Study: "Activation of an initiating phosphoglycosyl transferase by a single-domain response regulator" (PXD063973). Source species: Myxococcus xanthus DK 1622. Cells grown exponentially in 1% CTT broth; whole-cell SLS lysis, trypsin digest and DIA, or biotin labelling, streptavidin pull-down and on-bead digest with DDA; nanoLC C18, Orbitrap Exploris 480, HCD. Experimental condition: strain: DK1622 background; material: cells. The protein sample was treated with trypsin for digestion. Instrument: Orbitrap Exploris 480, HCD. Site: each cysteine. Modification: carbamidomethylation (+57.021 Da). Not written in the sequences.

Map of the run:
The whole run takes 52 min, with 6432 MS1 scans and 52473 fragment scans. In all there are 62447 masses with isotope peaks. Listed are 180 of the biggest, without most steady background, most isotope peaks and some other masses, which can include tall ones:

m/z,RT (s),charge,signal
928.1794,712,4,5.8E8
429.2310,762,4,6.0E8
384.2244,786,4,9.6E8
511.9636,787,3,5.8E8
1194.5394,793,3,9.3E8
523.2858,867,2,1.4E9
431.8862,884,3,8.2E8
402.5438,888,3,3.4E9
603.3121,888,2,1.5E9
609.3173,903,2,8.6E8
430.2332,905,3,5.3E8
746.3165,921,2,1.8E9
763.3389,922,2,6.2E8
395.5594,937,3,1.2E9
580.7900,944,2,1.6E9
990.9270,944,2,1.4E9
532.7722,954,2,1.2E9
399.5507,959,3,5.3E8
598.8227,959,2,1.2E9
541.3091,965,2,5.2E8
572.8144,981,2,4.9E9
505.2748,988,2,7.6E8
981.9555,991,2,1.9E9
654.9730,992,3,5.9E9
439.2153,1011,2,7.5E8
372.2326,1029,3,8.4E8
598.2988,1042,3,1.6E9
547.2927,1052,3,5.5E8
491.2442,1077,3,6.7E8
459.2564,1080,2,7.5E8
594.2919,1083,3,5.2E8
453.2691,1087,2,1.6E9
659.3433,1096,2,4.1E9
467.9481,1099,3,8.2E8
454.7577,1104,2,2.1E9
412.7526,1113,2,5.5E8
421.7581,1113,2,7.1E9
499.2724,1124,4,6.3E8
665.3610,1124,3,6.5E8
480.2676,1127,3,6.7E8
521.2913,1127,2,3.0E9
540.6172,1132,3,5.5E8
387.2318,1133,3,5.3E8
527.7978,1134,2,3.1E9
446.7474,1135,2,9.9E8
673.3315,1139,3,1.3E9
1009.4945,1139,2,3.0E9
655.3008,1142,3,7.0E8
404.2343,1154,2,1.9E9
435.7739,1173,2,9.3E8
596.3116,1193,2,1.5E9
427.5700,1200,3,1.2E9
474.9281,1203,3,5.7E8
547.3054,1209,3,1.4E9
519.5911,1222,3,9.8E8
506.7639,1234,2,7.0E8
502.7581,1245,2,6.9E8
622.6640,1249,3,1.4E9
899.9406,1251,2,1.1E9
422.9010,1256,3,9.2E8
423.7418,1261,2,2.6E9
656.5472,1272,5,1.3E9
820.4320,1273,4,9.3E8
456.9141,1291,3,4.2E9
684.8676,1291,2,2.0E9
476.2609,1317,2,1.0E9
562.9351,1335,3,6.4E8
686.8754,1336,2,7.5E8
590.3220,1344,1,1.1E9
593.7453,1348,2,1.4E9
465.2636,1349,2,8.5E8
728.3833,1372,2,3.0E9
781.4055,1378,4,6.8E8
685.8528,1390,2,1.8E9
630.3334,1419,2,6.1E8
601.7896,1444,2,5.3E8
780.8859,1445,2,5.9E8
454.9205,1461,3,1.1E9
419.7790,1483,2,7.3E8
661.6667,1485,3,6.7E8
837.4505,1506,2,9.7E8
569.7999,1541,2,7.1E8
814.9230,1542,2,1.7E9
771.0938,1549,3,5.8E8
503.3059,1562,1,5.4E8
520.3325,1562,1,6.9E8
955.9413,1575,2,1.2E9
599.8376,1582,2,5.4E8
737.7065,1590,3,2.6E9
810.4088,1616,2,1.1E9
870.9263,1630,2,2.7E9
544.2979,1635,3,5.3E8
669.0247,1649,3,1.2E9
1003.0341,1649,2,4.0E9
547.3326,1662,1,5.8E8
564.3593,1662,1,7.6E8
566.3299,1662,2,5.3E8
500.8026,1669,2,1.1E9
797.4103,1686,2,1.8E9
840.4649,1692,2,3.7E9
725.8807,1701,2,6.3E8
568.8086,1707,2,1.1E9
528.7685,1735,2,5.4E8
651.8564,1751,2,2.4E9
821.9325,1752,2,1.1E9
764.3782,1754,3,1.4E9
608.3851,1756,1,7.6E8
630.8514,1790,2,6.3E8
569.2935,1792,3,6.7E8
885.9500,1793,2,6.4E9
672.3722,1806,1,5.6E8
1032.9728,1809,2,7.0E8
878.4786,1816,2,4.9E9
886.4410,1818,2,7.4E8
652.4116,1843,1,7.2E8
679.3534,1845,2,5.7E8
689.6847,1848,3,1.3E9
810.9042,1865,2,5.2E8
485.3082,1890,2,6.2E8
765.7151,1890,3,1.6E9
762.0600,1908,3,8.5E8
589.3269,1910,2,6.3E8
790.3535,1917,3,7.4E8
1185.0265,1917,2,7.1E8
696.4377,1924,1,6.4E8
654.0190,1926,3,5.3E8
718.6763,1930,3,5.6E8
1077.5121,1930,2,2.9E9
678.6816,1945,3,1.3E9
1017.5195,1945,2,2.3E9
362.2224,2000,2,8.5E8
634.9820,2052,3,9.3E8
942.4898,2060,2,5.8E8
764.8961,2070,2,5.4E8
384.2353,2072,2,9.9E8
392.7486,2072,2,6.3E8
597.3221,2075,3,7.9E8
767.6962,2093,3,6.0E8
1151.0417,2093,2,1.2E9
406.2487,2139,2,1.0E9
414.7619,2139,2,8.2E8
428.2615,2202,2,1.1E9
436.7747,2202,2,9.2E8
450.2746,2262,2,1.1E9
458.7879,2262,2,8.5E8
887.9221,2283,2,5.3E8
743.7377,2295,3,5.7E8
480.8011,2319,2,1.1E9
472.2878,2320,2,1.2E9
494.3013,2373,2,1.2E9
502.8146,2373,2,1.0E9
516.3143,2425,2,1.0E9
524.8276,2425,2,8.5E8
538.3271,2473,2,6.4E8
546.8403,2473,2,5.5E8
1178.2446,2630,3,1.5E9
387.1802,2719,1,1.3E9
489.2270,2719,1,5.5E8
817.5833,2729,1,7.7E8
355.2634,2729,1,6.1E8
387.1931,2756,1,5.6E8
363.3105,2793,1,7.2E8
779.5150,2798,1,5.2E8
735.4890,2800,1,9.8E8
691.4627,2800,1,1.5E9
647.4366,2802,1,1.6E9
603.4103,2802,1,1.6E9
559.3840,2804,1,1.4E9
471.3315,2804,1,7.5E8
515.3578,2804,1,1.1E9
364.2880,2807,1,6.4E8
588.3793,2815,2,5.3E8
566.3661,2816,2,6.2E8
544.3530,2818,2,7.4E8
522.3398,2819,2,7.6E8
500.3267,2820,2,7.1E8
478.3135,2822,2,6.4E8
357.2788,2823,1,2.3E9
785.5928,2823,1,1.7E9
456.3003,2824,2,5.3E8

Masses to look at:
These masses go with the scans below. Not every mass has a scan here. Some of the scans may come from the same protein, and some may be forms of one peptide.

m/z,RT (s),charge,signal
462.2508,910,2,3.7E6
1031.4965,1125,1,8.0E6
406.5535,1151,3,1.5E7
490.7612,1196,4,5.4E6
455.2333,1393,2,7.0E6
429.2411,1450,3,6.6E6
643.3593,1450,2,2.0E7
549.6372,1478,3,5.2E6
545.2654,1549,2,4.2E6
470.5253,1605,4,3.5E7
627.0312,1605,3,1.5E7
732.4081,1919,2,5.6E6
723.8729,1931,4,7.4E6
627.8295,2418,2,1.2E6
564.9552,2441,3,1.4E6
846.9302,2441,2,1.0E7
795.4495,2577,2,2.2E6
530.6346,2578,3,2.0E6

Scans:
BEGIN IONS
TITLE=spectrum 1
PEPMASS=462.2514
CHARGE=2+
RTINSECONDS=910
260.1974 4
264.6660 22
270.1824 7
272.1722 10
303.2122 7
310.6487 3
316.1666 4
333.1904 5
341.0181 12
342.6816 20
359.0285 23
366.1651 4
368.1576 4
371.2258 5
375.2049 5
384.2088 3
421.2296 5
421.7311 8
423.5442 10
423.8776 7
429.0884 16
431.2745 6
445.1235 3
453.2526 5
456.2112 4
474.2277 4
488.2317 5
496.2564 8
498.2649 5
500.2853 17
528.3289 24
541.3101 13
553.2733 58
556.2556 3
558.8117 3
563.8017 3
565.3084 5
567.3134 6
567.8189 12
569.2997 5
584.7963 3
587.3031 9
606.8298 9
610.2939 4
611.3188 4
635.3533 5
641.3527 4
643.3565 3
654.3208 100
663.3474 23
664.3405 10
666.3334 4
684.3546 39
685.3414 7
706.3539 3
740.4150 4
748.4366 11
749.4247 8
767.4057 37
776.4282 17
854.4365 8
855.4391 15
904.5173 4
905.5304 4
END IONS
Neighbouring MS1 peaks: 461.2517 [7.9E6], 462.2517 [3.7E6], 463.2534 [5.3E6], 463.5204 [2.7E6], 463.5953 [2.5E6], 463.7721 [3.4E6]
Peptide call: GVITGYSAR (very high)
Marked peaks: {"y3 +SAR": 333.1904, "y4 +Y": 496.2564, "y5 +G": 553.2733, "y6 +T": 654.3208, "y7 +I": 767.4057, "y7^2": 384.2088, "b3 +GVI": 270.1824, "b4 +T": 371.2258, "y3-NH3": 316.1666, "y7-H2O^2": 375.2049, "precursor-H2O^2": 453.2526}

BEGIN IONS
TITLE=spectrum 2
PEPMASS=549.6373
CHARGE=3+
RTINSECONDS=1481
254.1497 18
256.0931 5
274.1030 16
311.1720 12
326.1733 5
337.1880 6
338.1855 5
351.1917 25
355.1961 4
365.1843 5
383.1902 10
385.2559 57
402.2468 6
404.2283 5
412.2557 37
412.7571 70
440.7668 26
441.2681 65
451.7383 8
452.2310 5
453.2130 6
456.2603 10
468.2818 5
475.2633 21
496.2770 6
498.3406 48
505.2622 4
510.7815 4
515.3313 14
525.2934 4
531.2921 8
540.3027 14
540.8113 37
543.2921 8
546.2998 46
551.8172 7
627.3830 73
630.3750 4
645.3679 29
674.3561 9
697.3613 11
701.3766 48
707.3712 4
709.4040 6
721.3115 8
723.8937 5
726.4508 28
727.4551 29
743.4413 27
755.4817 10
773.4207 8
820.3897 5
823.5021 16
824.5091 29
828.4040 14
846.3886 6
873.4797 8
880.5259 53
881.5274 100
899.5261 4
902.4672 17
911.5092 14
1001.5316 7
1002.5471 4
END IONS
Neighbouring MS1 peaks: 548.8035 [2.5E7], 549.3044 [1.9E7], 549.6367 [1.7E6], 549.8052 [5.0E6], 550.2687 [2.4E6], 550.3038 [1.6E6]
Peptide call: MTKAELVEVVAAQTR with an M+1 precursor (high)
Marked peaks: {"y3 +QTR": 404.2283, "y4 +A": 475.2633, "y5 +A": 546.2998, "y6 +V": 645.3679, "y8 +EV": 873.4797, "b6": 674.3561, "b7 +V": 773.4207, "b8 +E": 902.4672, "b8^2": 451.7383, "b9 +V": 1001.5316}

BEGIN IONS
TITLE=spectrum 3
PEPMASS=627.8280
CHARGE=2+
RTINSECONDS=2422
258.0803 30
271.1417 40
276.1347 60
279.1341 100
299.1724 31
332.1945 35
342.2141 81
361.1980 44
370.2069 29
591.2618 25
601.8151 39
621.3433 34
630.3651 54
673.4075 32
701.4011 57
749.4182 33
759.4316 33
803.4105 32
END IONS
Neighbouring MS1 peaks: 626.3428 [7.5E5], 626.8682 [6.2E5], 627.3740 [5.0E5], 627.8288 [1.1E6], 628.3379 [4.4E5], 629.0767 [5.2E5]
Peptide call: AAAGVFLAFQYP (high)
Marked peaks: {"y2 +YP": 279.1341, "b4": 271.1417, "b5 +V": 370.2069, "b7 +FL": 630.3651, "b8 +A": 701.4011, "a5": 342.2141, "a8": 673.4075, "int(AAGV)": 299.1724}

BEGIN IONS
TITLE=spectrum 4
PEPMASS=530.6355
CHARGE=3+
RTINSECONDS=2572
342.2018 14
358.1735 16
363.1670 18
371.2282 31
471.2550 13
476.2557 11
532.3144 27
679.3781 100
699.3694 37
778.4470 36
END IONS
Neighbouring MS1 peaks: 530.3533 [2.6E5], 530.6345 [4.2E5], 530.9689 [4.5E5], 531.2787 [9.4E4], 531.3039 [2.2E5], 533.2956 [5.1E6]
Peptide call: SAAQILDIVFTNIGK (high)
Marked peaks: {"y5": 532.3144, "y6 +F": 679.3781, "y7 +V": 778.4470, "b4": 358.1735, "b5 +I": 471.2550, "b7 +LD": 699.3694, "int(ILD)": 342.2018, "int(FTN)": 363.1670}

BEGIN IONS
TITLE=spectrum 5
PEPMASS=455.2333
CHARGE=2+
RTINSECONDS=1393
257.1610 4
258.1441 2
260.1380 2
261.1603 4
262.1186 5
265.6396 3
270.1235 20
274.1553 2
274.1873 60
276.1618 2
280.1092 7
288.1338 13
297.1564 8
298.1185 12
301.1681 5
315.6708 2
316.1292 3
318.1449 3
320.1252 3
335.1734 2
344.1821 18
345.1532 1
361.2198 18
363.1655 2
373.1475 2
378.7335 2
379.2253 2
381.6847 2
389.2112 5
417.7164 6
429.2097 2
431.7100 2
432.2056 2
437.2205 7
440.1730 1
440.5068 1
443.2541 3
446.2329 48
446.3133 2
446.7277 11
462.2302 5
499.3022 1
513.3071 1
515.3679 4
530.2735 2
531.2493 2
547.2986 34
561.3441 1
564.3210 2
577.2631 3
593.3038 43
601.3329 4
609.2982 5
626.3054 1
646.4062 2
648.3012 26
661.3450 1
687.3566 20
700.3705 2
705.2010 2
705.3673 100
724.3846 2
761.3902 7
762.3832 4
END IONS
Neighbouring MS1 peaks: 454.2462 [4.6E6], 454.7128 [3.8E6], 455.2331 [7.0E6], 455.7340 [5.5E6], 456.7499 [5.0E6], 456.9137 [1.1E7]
Peptide call: GFGTWSVR (high)
Marked peaks: {"y2 +VR": 274.1873, "y3 +S": 361.2198, "y4 +W": 547.2986, "y4^2": 274.1553, "y6 +GT": 705.3673, "b3 +GFG": 262.1186, "b4 +T": 363.1655, "y2-NH3": 257.1610, "y4-NH3": 530.2735, "y4-NH3^2": 265.6396, "y5-H2O^2": 315.6708, "y6-H2O": 687.3566, "y6-H2O^2": 344.1821, "y7-H2O^2": 417.7164, "b4-H2O": 345.1532, "a4": 335.1734, "int(TW-CO)": 260.1380, "int(TW-H2O)": 270.1235, "int(TW)": 288.1338}

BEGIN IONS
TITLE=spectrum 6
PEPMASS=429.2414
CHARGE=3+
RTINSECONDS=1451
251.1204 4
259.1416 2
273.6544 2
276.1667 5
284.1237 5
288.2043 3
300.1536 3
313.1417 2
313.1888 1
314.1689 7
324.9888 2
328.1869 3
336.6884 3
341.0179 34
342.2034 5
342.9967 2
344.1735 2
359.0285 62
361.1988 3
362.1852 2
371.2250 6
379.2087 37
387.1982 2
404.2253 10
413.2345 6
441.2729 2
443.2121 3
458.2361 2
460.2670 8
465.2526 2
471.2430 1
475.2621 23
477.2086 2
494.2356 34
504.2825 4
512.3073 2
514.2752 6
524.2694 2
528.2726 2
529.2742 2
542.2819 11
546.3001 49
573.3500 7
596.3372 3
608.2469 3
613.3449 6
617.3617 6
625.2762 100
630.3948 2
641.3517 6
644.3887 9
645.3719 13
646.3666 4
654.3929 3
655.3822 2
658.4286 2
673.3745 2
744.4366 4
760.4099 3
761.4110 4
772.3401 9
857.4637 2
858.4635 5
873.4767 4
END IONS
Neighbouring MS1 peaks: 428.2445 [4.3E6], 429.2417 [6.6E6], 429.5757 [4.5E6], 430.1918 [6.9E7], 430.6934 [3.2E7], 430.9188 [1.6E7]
Peptide call: AELVEVVAAQTR (very high)
Marked peaks: {"y2 +TR": 276.1667, "y3 +Q": 404.2253, "y4 +A": 475.2621, "y5 +A": 546.3001, "y5^2": 273.6544, "y6 +V": 645.3719, "y7 +V": 744.4366, "y8 +E": 873.4767, "b3 +AEL": 314.1689, "b5 +VE": 542.2819, "b6 +V": 641.3517, "y2-NH3": 259.1416, "y3-NH3": 387.1982, "y4-NH3": 458.2361, "y5-NH3": 529.2742, "b5-H2O": 524.2694, "int(VEV)": 328.1869, "int(ELV)": 342.2034, "int(LVEV)": 441.2729, "int(ELVE)": 471.2430}
Likely also present: SFMDGFR (2+), giving y3 379.2087, y4 494.2356, y5 625.2762, y6 772.3401

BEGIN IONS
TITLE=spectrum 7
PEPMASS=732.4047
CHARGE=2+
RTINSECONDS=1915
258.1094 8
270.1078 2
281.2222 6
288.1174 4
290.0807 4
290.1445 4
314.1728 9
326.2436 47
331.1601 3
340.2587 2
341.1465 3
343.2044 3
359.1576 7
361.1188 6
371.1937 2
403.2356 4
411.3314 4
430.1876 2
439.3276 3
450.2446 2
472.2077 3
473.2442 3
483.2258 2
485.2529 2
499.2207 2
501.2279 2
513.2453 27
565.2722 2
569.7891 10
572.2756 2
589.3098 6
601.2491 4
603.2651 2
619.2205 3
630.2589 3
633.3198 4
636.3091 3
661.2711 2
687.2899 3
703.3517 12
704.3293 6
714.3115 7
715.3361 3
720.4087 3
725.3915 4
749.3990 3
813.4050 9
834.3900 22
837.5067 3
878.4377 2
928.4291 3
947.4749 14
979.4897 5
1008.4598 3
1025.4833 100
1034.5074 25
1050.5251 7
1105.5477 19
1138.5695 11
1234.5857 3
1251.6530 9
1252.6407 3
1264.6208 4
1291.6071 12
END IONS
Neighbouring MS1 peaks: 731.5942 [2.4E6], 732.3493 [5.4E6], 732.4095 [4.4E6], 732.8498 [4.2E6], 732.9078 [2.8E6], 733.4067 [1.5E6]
Peptide call: VLLLPDVLECHR (very high)
Marked peaks: {"y3 +CHR": 472.2077, "y4 +E": 601.2491, "y6 +VL": 813.4050, "y7 +D": 928.4291, "y8 +P": 1025.4833, "y8^2": 513.2453, "y9 +L": 1138.5695, "y9^2": 569.7891, "y10 +L": 1251.6530, "b3 +VLL": 326.2436, "b4 +L": 439.3276, "y8-NH3": 1008.4598, "a4": 411.3314, "int(EC)": 290.0807, "int(LLL)": 340.2587, "int(PDVLEC)": 714.3115}
Likely also present: ATGEASLMNWIDR (2+), giving y2 290.1445, b4 359.1576, y4 589.3098, y5 703.3517, y6 834.3900, y7 947.4749, y8 1034.5074, y9 1105.5477, y10 1234.5857, y11 1291.6071

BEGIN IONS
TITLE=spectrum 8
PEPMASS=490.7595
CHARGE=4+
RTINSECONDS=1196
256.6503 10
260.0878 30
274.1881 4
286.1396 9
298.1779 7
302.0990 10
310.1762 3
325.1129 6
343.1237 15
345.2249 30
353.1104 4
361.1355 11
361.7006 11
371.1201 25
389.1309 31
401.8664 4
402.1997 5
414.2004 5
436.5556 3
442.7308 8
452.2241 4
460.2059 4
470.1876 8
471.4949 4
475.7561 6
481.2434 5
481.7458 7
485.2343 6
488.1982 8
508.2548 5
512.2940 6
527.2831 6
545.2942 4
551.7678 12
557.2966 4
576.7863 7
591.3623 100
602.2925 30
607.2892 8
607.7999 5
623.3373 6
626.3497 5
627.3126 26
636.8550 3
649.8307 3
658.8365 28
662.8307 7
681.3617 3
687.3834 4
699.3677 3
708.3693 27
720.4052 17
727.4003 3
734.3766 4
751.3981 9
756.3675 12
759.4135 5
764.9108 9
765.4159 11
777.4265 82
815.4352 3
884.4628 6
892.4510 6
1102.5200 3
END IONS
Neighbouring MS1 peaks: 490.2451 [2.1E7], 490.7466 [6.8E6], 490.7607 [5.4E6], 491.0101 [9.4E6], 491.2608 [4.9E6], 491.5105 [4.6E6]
Peptide call: TQTTIVLTSMKEDTHVR (very high)
Marked peaks: {"y2 +VR": 274.1881, "y4 +TH": 512.2940, "y4^2": 256.6503, "y5 +D": 627.3126, "y6 +E": 756.3675, "y7 +K": 884.4628, "y7^2": 442.7308, "y8^2 +M": 508.2548, "y9 +S": 1102.5200, "y9^2": 551.7678, "y10^2 +T": 602.2925, "y10^3": 401.8664, "y11^2 +L": 658.8365, "y12^2 +V": 708.3693, "y13^2 +I": 764.9108, "y14^2 +T": 815.4352, "b5": 545.2942, "y11-H2O^2": 649.8307, "y12-H2O^2": 699.3677, "b4-H2O": 414.2004, "b5-H2O": 527.2831, "b6-H2O": 626.3497, "y10^3 M+1": 402.1997, "y13^2 M+1": 765.4159}
Likely also present: SDGEVFLGR (2+), giving b3 260.0878, y3 345.2249, b4 389.1309, b5 488.1982, y5 591.3623, y6 720.4052, y7 777.4265, y8 892.4510

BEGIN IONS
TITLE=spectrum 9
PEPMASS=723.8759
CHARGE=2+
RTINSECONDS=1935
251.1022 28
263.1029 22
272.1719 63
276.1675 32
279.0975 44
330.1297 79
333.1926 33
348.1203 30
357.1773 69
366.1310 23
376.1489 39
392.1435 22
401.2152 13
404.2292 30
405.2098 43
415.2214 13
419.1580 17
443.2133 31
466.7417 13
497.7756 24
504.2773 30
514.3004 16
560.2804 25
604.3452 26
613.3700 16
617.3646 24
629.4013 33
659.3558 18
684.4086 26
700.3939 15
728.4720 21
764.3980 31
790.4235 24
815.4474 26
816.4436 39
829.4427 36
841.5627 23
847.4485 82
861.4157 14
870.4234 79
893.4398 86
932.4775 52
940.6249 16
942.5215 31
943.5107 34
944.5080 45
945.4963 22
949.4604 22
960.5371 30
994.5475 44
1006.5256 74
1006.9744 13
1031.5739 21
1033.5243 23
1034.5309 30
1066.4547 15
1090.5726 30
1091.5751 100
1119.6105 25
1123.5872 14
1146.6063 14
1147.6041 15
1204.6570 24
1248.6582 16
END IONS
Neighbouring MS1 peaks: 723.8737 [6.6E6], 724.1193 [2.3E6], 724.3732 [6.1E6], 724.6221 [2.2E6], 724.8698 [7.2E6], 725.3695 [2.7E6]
Peptide call: NEIFQMAVLEPR (high)
Marked peaks: {"y2 +PR": 272.1719, "y3 +E": 401.2152, "y4 +L": 514.3004, "y5 +V": 613.3700, "y6 +A": 684.4086, "y7 +M": 815.4474, "y8 +Q": 943.5107, "y9 +F": 1090.5726, "b3 +NEI": 357.1773}
Likely also present: DFEVSPKPGTVTPYDIITPYNHFVR (4+), giving b2 263.1029, b3 392.1435, y7 932.4775, y8 1033.5243, y9 1146.6063

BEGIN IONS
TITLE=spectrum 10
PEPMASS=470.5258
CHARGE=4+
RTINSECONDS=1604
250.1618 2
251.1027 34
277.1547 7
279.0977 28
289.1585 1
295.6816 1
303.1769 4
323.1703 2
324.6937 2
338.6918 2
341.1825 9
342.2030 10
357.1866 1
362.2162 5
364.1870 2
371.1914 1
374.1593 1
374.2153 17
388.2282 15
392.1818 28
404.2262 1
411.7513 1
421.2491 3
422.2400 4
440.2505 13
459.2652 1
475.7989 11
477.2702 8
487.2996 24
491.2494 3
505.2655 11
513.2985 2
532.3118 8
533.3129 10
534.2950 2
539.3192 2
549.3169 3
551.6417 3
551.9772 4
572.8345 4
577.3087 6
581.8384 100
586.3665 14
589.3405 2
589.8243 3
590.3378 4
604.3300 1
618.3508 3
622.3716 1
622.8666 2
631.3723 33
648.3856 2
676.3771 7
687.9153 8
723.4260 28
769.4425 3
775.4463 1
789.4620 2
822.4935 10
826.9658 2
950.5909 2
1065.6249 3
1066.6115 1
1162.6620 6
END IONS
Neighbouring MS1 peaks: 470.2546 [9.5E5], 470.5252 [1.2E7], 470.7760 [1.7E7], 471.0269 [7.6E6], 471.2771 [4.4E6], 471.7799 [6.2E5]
Peptide call: LLDYIVPDKVHVIAAGR (very high)
Marked peaks: {"y3 +AGR": 303.1769, "y4 +A": 374.2153, "y5 +I": 487.2996, "y6 +V": 586.3665, "y7 +H": 723.4260, "y7^2": 362.2162, "y8 +V": 822.4935, "y8^2": 411.7513, "y9 +K": 950.5909, "y9^2": 475.7989, "y10 +D": 1065.6249, "y10^2": 533.3129, "y11 +P": 1162.6620, "y11^2": 581.8384, "y11^3": 388.2282, "y12^2 +V": 631.3723, "y12^3": 421.2491, "y13^2 +I": 687.9153, "y14^2 +Y": 769.4425, "y14^3": 513.2985, "y15^2 +D": 826.9658, "y15^3": 551.6417, "y16^3 +L": 589.3405, "b3 +LLD": 342.2030, "b4 +Y": 505.2655, "b5 +I": 618.3508, "y4-NH3": 357.1866, "y11-H2O^2": 572.8345, "y12-H2O^2": 622.3716, "a4": 477.2702, "int(DY-CO)": 251.1027, "int(YI)": 277.1547, "int(DY)": 279.0977, "int(PDK)": 341.1825, "int(LDY)": 392.1818, "int(VPDK)": 440.2505, "int(DYIV)": 491.2494, "int(PDKVH)": 577.3087, "int(PDKVHV)": 676.3771, "y15^3 M+1": 551.9772}

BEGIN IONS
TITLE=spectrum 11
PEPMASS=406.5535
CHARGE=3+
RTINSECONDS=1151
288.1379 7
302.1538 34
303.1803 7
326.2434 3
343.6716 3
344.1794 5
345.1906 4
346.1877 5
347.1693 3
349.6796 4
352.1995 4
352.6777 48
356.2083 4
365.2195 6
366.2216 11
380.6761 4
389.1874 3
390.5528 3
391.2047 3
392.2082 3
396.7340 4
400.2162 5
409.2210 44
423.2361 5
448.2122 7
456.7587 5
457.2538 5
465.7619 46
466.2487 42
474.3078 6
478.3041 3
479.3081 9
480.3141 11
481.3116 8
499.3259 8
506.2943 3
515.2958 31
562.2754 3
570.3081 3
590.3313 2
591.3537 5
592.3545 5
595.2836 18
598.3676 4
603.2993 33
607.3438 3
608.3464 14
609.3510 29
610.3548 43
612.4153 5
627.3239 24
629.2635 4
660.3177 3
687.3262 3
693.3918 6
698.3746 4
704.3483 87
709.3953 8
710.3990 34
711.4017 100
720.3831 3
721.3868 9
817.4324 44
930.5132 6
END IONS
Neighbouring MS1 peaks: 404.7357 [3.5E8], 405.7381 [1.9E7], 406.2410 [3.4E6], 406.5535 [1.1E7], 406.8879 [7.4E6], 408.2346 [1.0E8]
Peptide call: GMVLITHYQR (very high)
Marked peaks: {"y2 +QR": 303.1803, "y4 +HY": 603.2993, "y4^2": 302.1538, "y5 +T": 704.3483, "y5^2": 352.6777, "y6 +I": 817.4324, "y6^2": 409.2210, "y7 +L": 930.5132, "y7^2": 465.7619, "y8^2 +V": 515.2958, "b3 +GMV": 288.1379, "y5-NH3": 687.3262, "y5-H2O^2": 343.6716, "y6-H2O^2": 400.2162, "y7-H2O^2": 456.7587, "y7-NH3^2": 457.2538, "y8-H2O^2": 506.2943, "int(VLI)": 326.2434, "int(ITH)": 352.1995}

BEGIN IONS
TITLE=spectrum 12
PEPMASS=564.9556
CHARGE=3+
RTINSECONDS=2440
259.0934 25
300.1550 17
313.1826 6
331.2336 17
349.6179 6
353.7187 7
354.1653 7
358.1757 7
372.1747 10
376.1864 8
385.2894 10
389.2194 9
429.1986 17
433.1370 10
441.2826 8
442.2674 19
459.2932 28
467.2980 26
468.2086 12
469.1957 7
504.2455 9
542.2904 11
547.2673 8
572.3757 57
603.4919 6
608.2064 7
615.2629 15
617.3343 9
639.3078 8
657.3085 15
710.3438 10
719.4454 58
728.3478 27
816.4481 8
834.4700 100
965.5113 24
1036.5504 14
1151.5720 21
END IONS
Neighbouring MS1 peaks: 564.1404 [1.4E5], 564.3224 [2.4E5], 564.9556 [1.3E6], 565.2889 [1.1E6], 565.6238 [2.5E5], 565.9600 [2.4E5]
Peptide call: GLEELDAMDFLQLAK (very high)
Marked peaks: {"y3 +LAK": 331.2336, "y4 +Q": 459.2932, "y5 +L": 572.3757, "y6 +F": 719.4454, "y7 +D": 834.4700, "y8 +M": 965.5113, "y9 +A": 1036.5504, "y10 +D": 1151.5720, "b3 +GLE": 300.1550, "b4 +E": 429.1986, "b6 +LD": 657.3085, "b7 +A": 728.3478, "y4-H2O": 441.2826, "y4-NH3": 442.2674, "int(EE)": 259.0934, "int(LEE-H2O)": 354.1653, "int(LEE)": 372.1747, "int(DFL)": 376.1864, "int(FLQ)": 389.2194, "int(DAMD)": 433.1370, "int(DFLQ)": 504.2455}

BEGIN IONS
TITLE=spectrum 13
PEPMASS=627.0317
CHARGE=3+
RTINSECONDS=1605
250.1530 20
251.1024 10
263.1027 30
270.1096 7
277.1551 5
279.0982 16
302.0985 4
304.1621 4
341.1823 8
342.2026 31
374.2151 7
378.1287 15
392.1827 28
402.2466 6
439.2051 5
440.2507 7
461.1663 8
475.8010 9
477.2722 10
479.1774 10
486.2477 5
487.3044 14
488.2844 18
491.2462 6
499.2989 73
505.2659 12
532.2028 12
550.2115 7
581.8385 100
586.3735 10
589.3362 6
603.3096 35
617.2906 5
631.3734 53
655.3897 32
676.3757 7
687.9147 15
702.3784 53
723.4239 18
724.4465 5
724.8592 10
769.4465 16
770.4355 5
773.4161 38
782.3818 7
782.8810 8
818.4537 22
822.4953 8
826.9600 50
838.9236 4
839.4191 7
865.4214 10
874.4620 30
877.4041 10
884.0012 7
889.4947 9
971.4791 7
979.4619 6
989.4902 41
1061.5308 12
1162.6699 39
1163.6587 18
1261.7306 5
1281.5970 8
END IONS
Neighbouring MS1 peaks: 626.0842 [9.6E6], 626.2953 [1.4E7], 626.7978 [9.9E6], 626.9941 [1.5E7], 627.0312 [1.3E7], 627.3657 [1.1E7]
Same neutral mass as scan 10, at another charge and at about the same time. Shared peaks include that scan's y9^2, y11, y11^2, y12^2, y13^2, y14^2, y15^2 and y16^3.
Peptide call: LLDYIVPDKVHVIAAGR (very high)
Marked peaks: {"y4": 374.2151, "y6 +VI": 586.3735, "y7 +H": 723.4239, "y8 +V": 822.4953, "y9^2 +K": 475.8010, "y11 +PD": 1162.6699, "y11^2": 581.8385, "y12 +V": 1261.7306, "y12^2": 631.3734, "y13^2 +I": 687.9147, "y14^2 +Y": 769.4465, "y15^2 +D": 826.9600, "y16^3 +L": 589.3362, "b3 +LLD": 342.2026, "b4 +Y": 505.2659, "y15-NH3^2": 818.4537, "a4": 477.2722, "int(PDK)": 341.1823, "int(LDY)": 392.1827, "int(VPDK)": 440.2507, "int(PDKVHV)": 676.3757}
Likely also present: FKGSNEVDLAYGVPGLGR (3+), giving y4 402.2466, y5 499.2989, y7 655.3897, b8 877.4041, y9 889.4947, b10 1061.5308

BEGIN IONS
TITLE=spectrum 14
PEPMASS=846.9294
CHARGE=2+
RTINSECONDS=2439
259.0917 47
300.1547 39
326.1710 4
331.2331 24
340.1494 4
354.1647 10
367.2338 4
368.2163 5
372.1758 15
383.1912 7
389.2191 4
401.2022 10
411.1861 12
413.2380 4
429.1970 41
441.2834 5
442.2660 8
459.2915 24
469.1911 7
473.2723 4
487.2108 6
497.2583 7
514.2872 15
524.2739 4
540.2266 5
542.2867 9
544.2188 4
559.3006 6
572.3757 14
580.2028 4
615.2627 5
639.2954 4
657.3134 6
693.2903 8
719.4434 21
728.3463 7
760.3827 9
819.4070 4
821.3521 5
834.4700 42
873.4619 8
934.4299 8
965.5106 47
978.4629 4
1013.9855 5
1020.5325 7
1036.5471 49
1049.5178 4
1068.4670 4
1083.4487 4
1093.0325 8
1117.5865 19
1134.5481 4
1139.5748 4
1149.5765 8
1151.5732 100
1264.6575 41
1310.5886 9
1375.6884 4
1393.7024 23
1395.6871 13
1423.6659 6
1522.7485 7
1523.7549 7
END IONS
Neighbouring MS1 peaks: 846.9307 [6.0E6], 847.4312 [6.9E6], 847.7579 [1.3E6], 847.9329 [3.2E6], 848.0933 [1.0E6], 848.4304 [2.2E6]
The same neutral mass as scan 12, in a different charge state and at about the same time. Shared peaks include that scan's y3, y4, y5, y6, y7, y8, y9 and y10.
Peptide call: GLEELDAMDFLQLAK (very high)
Marked peaks: {"y3 +LAK": 331.2331, "y4 +Q": 459.2915, "y5 +L": 572.3757, "y6 +F": 719.4434, "y7 +D": 834.4700, "y8 +M": 965.5106, "y9 +A": 1036.5471, "y10 +D": 1151.5732, "y11 +L": 1264.6575, "y12 +E": 1393.7024, "y13 +E": 1522.7485, "b3 +GLE": 300.1547, "b4 +E": 429.1970, "b6 +LD": 657.3134, "b7 +A": 728.3463, "y4-H2O": 441.2834, "y4-NH3": 442.2660, "y10-NH3": 1134.5481, "y12-H2O": 1375.6884, "b4-H2O": 411.1861, "b5-H2O": 524.2739, "b6-H2O": 639.2954, "a4": 401.2022, "int(EE)": 259.0917, "int(LEE-H2O)": 354.1647, "int(LEE)": 372.1758, "int(FLQ)": 389.2191, "y13 M+1": 1523.7549}

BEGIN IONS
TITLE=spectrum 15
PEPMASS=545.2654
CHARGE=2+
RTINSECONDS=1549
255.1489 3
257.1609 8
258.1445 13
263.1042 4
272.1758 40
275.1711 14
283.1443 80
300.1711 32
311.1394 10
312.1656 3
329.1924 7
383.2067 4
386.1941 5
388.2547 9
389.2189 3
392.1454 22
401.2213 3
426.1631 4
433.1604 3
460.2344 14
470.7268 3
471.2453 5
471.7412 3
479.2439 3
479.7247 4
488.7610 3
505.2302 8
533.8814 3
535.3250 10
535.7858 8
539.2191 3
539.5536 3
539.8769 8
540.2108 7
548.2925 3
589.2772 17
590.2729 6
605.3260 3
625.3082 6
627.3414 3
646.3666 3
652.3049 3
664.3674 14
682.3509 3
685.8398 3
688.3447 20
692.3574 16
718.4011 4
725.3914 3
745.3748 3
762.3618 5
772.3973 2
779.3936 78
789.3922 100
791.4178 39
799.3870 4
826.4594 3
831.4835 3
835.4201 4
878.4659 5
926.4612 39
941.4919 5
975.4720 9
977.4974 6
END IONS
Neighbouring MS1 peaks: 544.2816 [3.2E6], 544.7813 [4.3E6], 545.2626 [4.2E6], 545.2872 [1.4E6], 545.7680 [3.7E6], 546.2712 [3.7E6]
Peptide call: YFDEFLQK (very high)
Marked peaks: {"y2 +QK": 275.1711, "y3 +L": 388.2547, "y4 +F": 535.3250, "y5 +E": 664.3674, "y6 +D": 779.3936, "y7 +F": 926.4612, "b2 +YF": 311.1394, "b3 +D": 426.1631, "y2-H2O": 257.1609, "y2-NH3": 258.1445, "y6-NH3": 762.3618, "a2": 283.1443, "int(FLQ)": 389.2189, "int(FDE)": 392.1454, "int(DEFL)": 505.2302}

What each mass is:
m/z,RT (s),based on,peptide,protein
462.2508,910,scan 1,GVITGYSAR,"Transcriptional regulator, AsnC family (Q1DFS8)"
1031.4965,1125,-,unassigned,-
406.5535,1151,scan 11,GMVLITHYQR,sufC
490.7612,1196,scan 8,TQTTIVLTSMKEDTHVR,"Transcriptional regulator, AsnC family (Q1DFS8)"
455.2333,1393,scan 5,GFGTWSVR,hup
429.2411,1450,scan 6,AELVEVVAAQTR,hup
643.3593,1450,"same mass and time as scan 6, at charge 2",AELVEVVAAQTR,hup
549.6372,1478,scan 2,MTKAELVEVVAAQTR with an M+1 precursor,hup
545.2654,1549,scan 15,YFDEFLQK,"Transcriptional regulator, AsnC family (Q1DFS8)"
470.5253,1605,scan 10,LLDYIVPDKVHVIAAGR,sufC
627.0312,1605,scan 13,LLDYIVPDKVHVIAAGR,sufC
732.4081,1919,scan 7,VLLLPDVLECHR,"Transcriptional regulator, AsnC family (Q1DFS8)"
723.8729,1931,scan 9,NEIFQMAVLEPR,sufC
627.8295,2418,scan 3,AAAGVFLAFQYP,sufC
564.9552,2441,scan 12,GLEELDAMDFLQLAK,sufC
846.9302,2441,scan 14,GLEELDAMDFLQLAK,sufC
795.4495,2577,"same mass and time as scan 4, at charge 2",SAAQILDIVFTNIGK,hup
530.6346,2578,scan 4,SAAQILDIVFTNIGK,hup

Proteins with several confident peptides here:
- Scans 1, 7, 8 and 15: 4 peptides of Transcriptional regulator, AsnC family (MXAN_0213, Q1DFS8). These scans cover residues 47-55, 78-97 and 133-149 of its 158 residues.
- Scans 2, 4, 5 and 6: 4 peptides of DNA-binding protein HU (hup, Q1DCD2). These scans cover residues 1-15, 20-34 and 46-53 of its 89 residues.
- Scans 3, 9, 10, 11, 12, 13 and 14: 5 peptides of FeS assembly ATPase SufC (sufC, Q1DD59). These scans cover residues 78-89, 113-127, 156-167 and 199-225 of its 262 residues.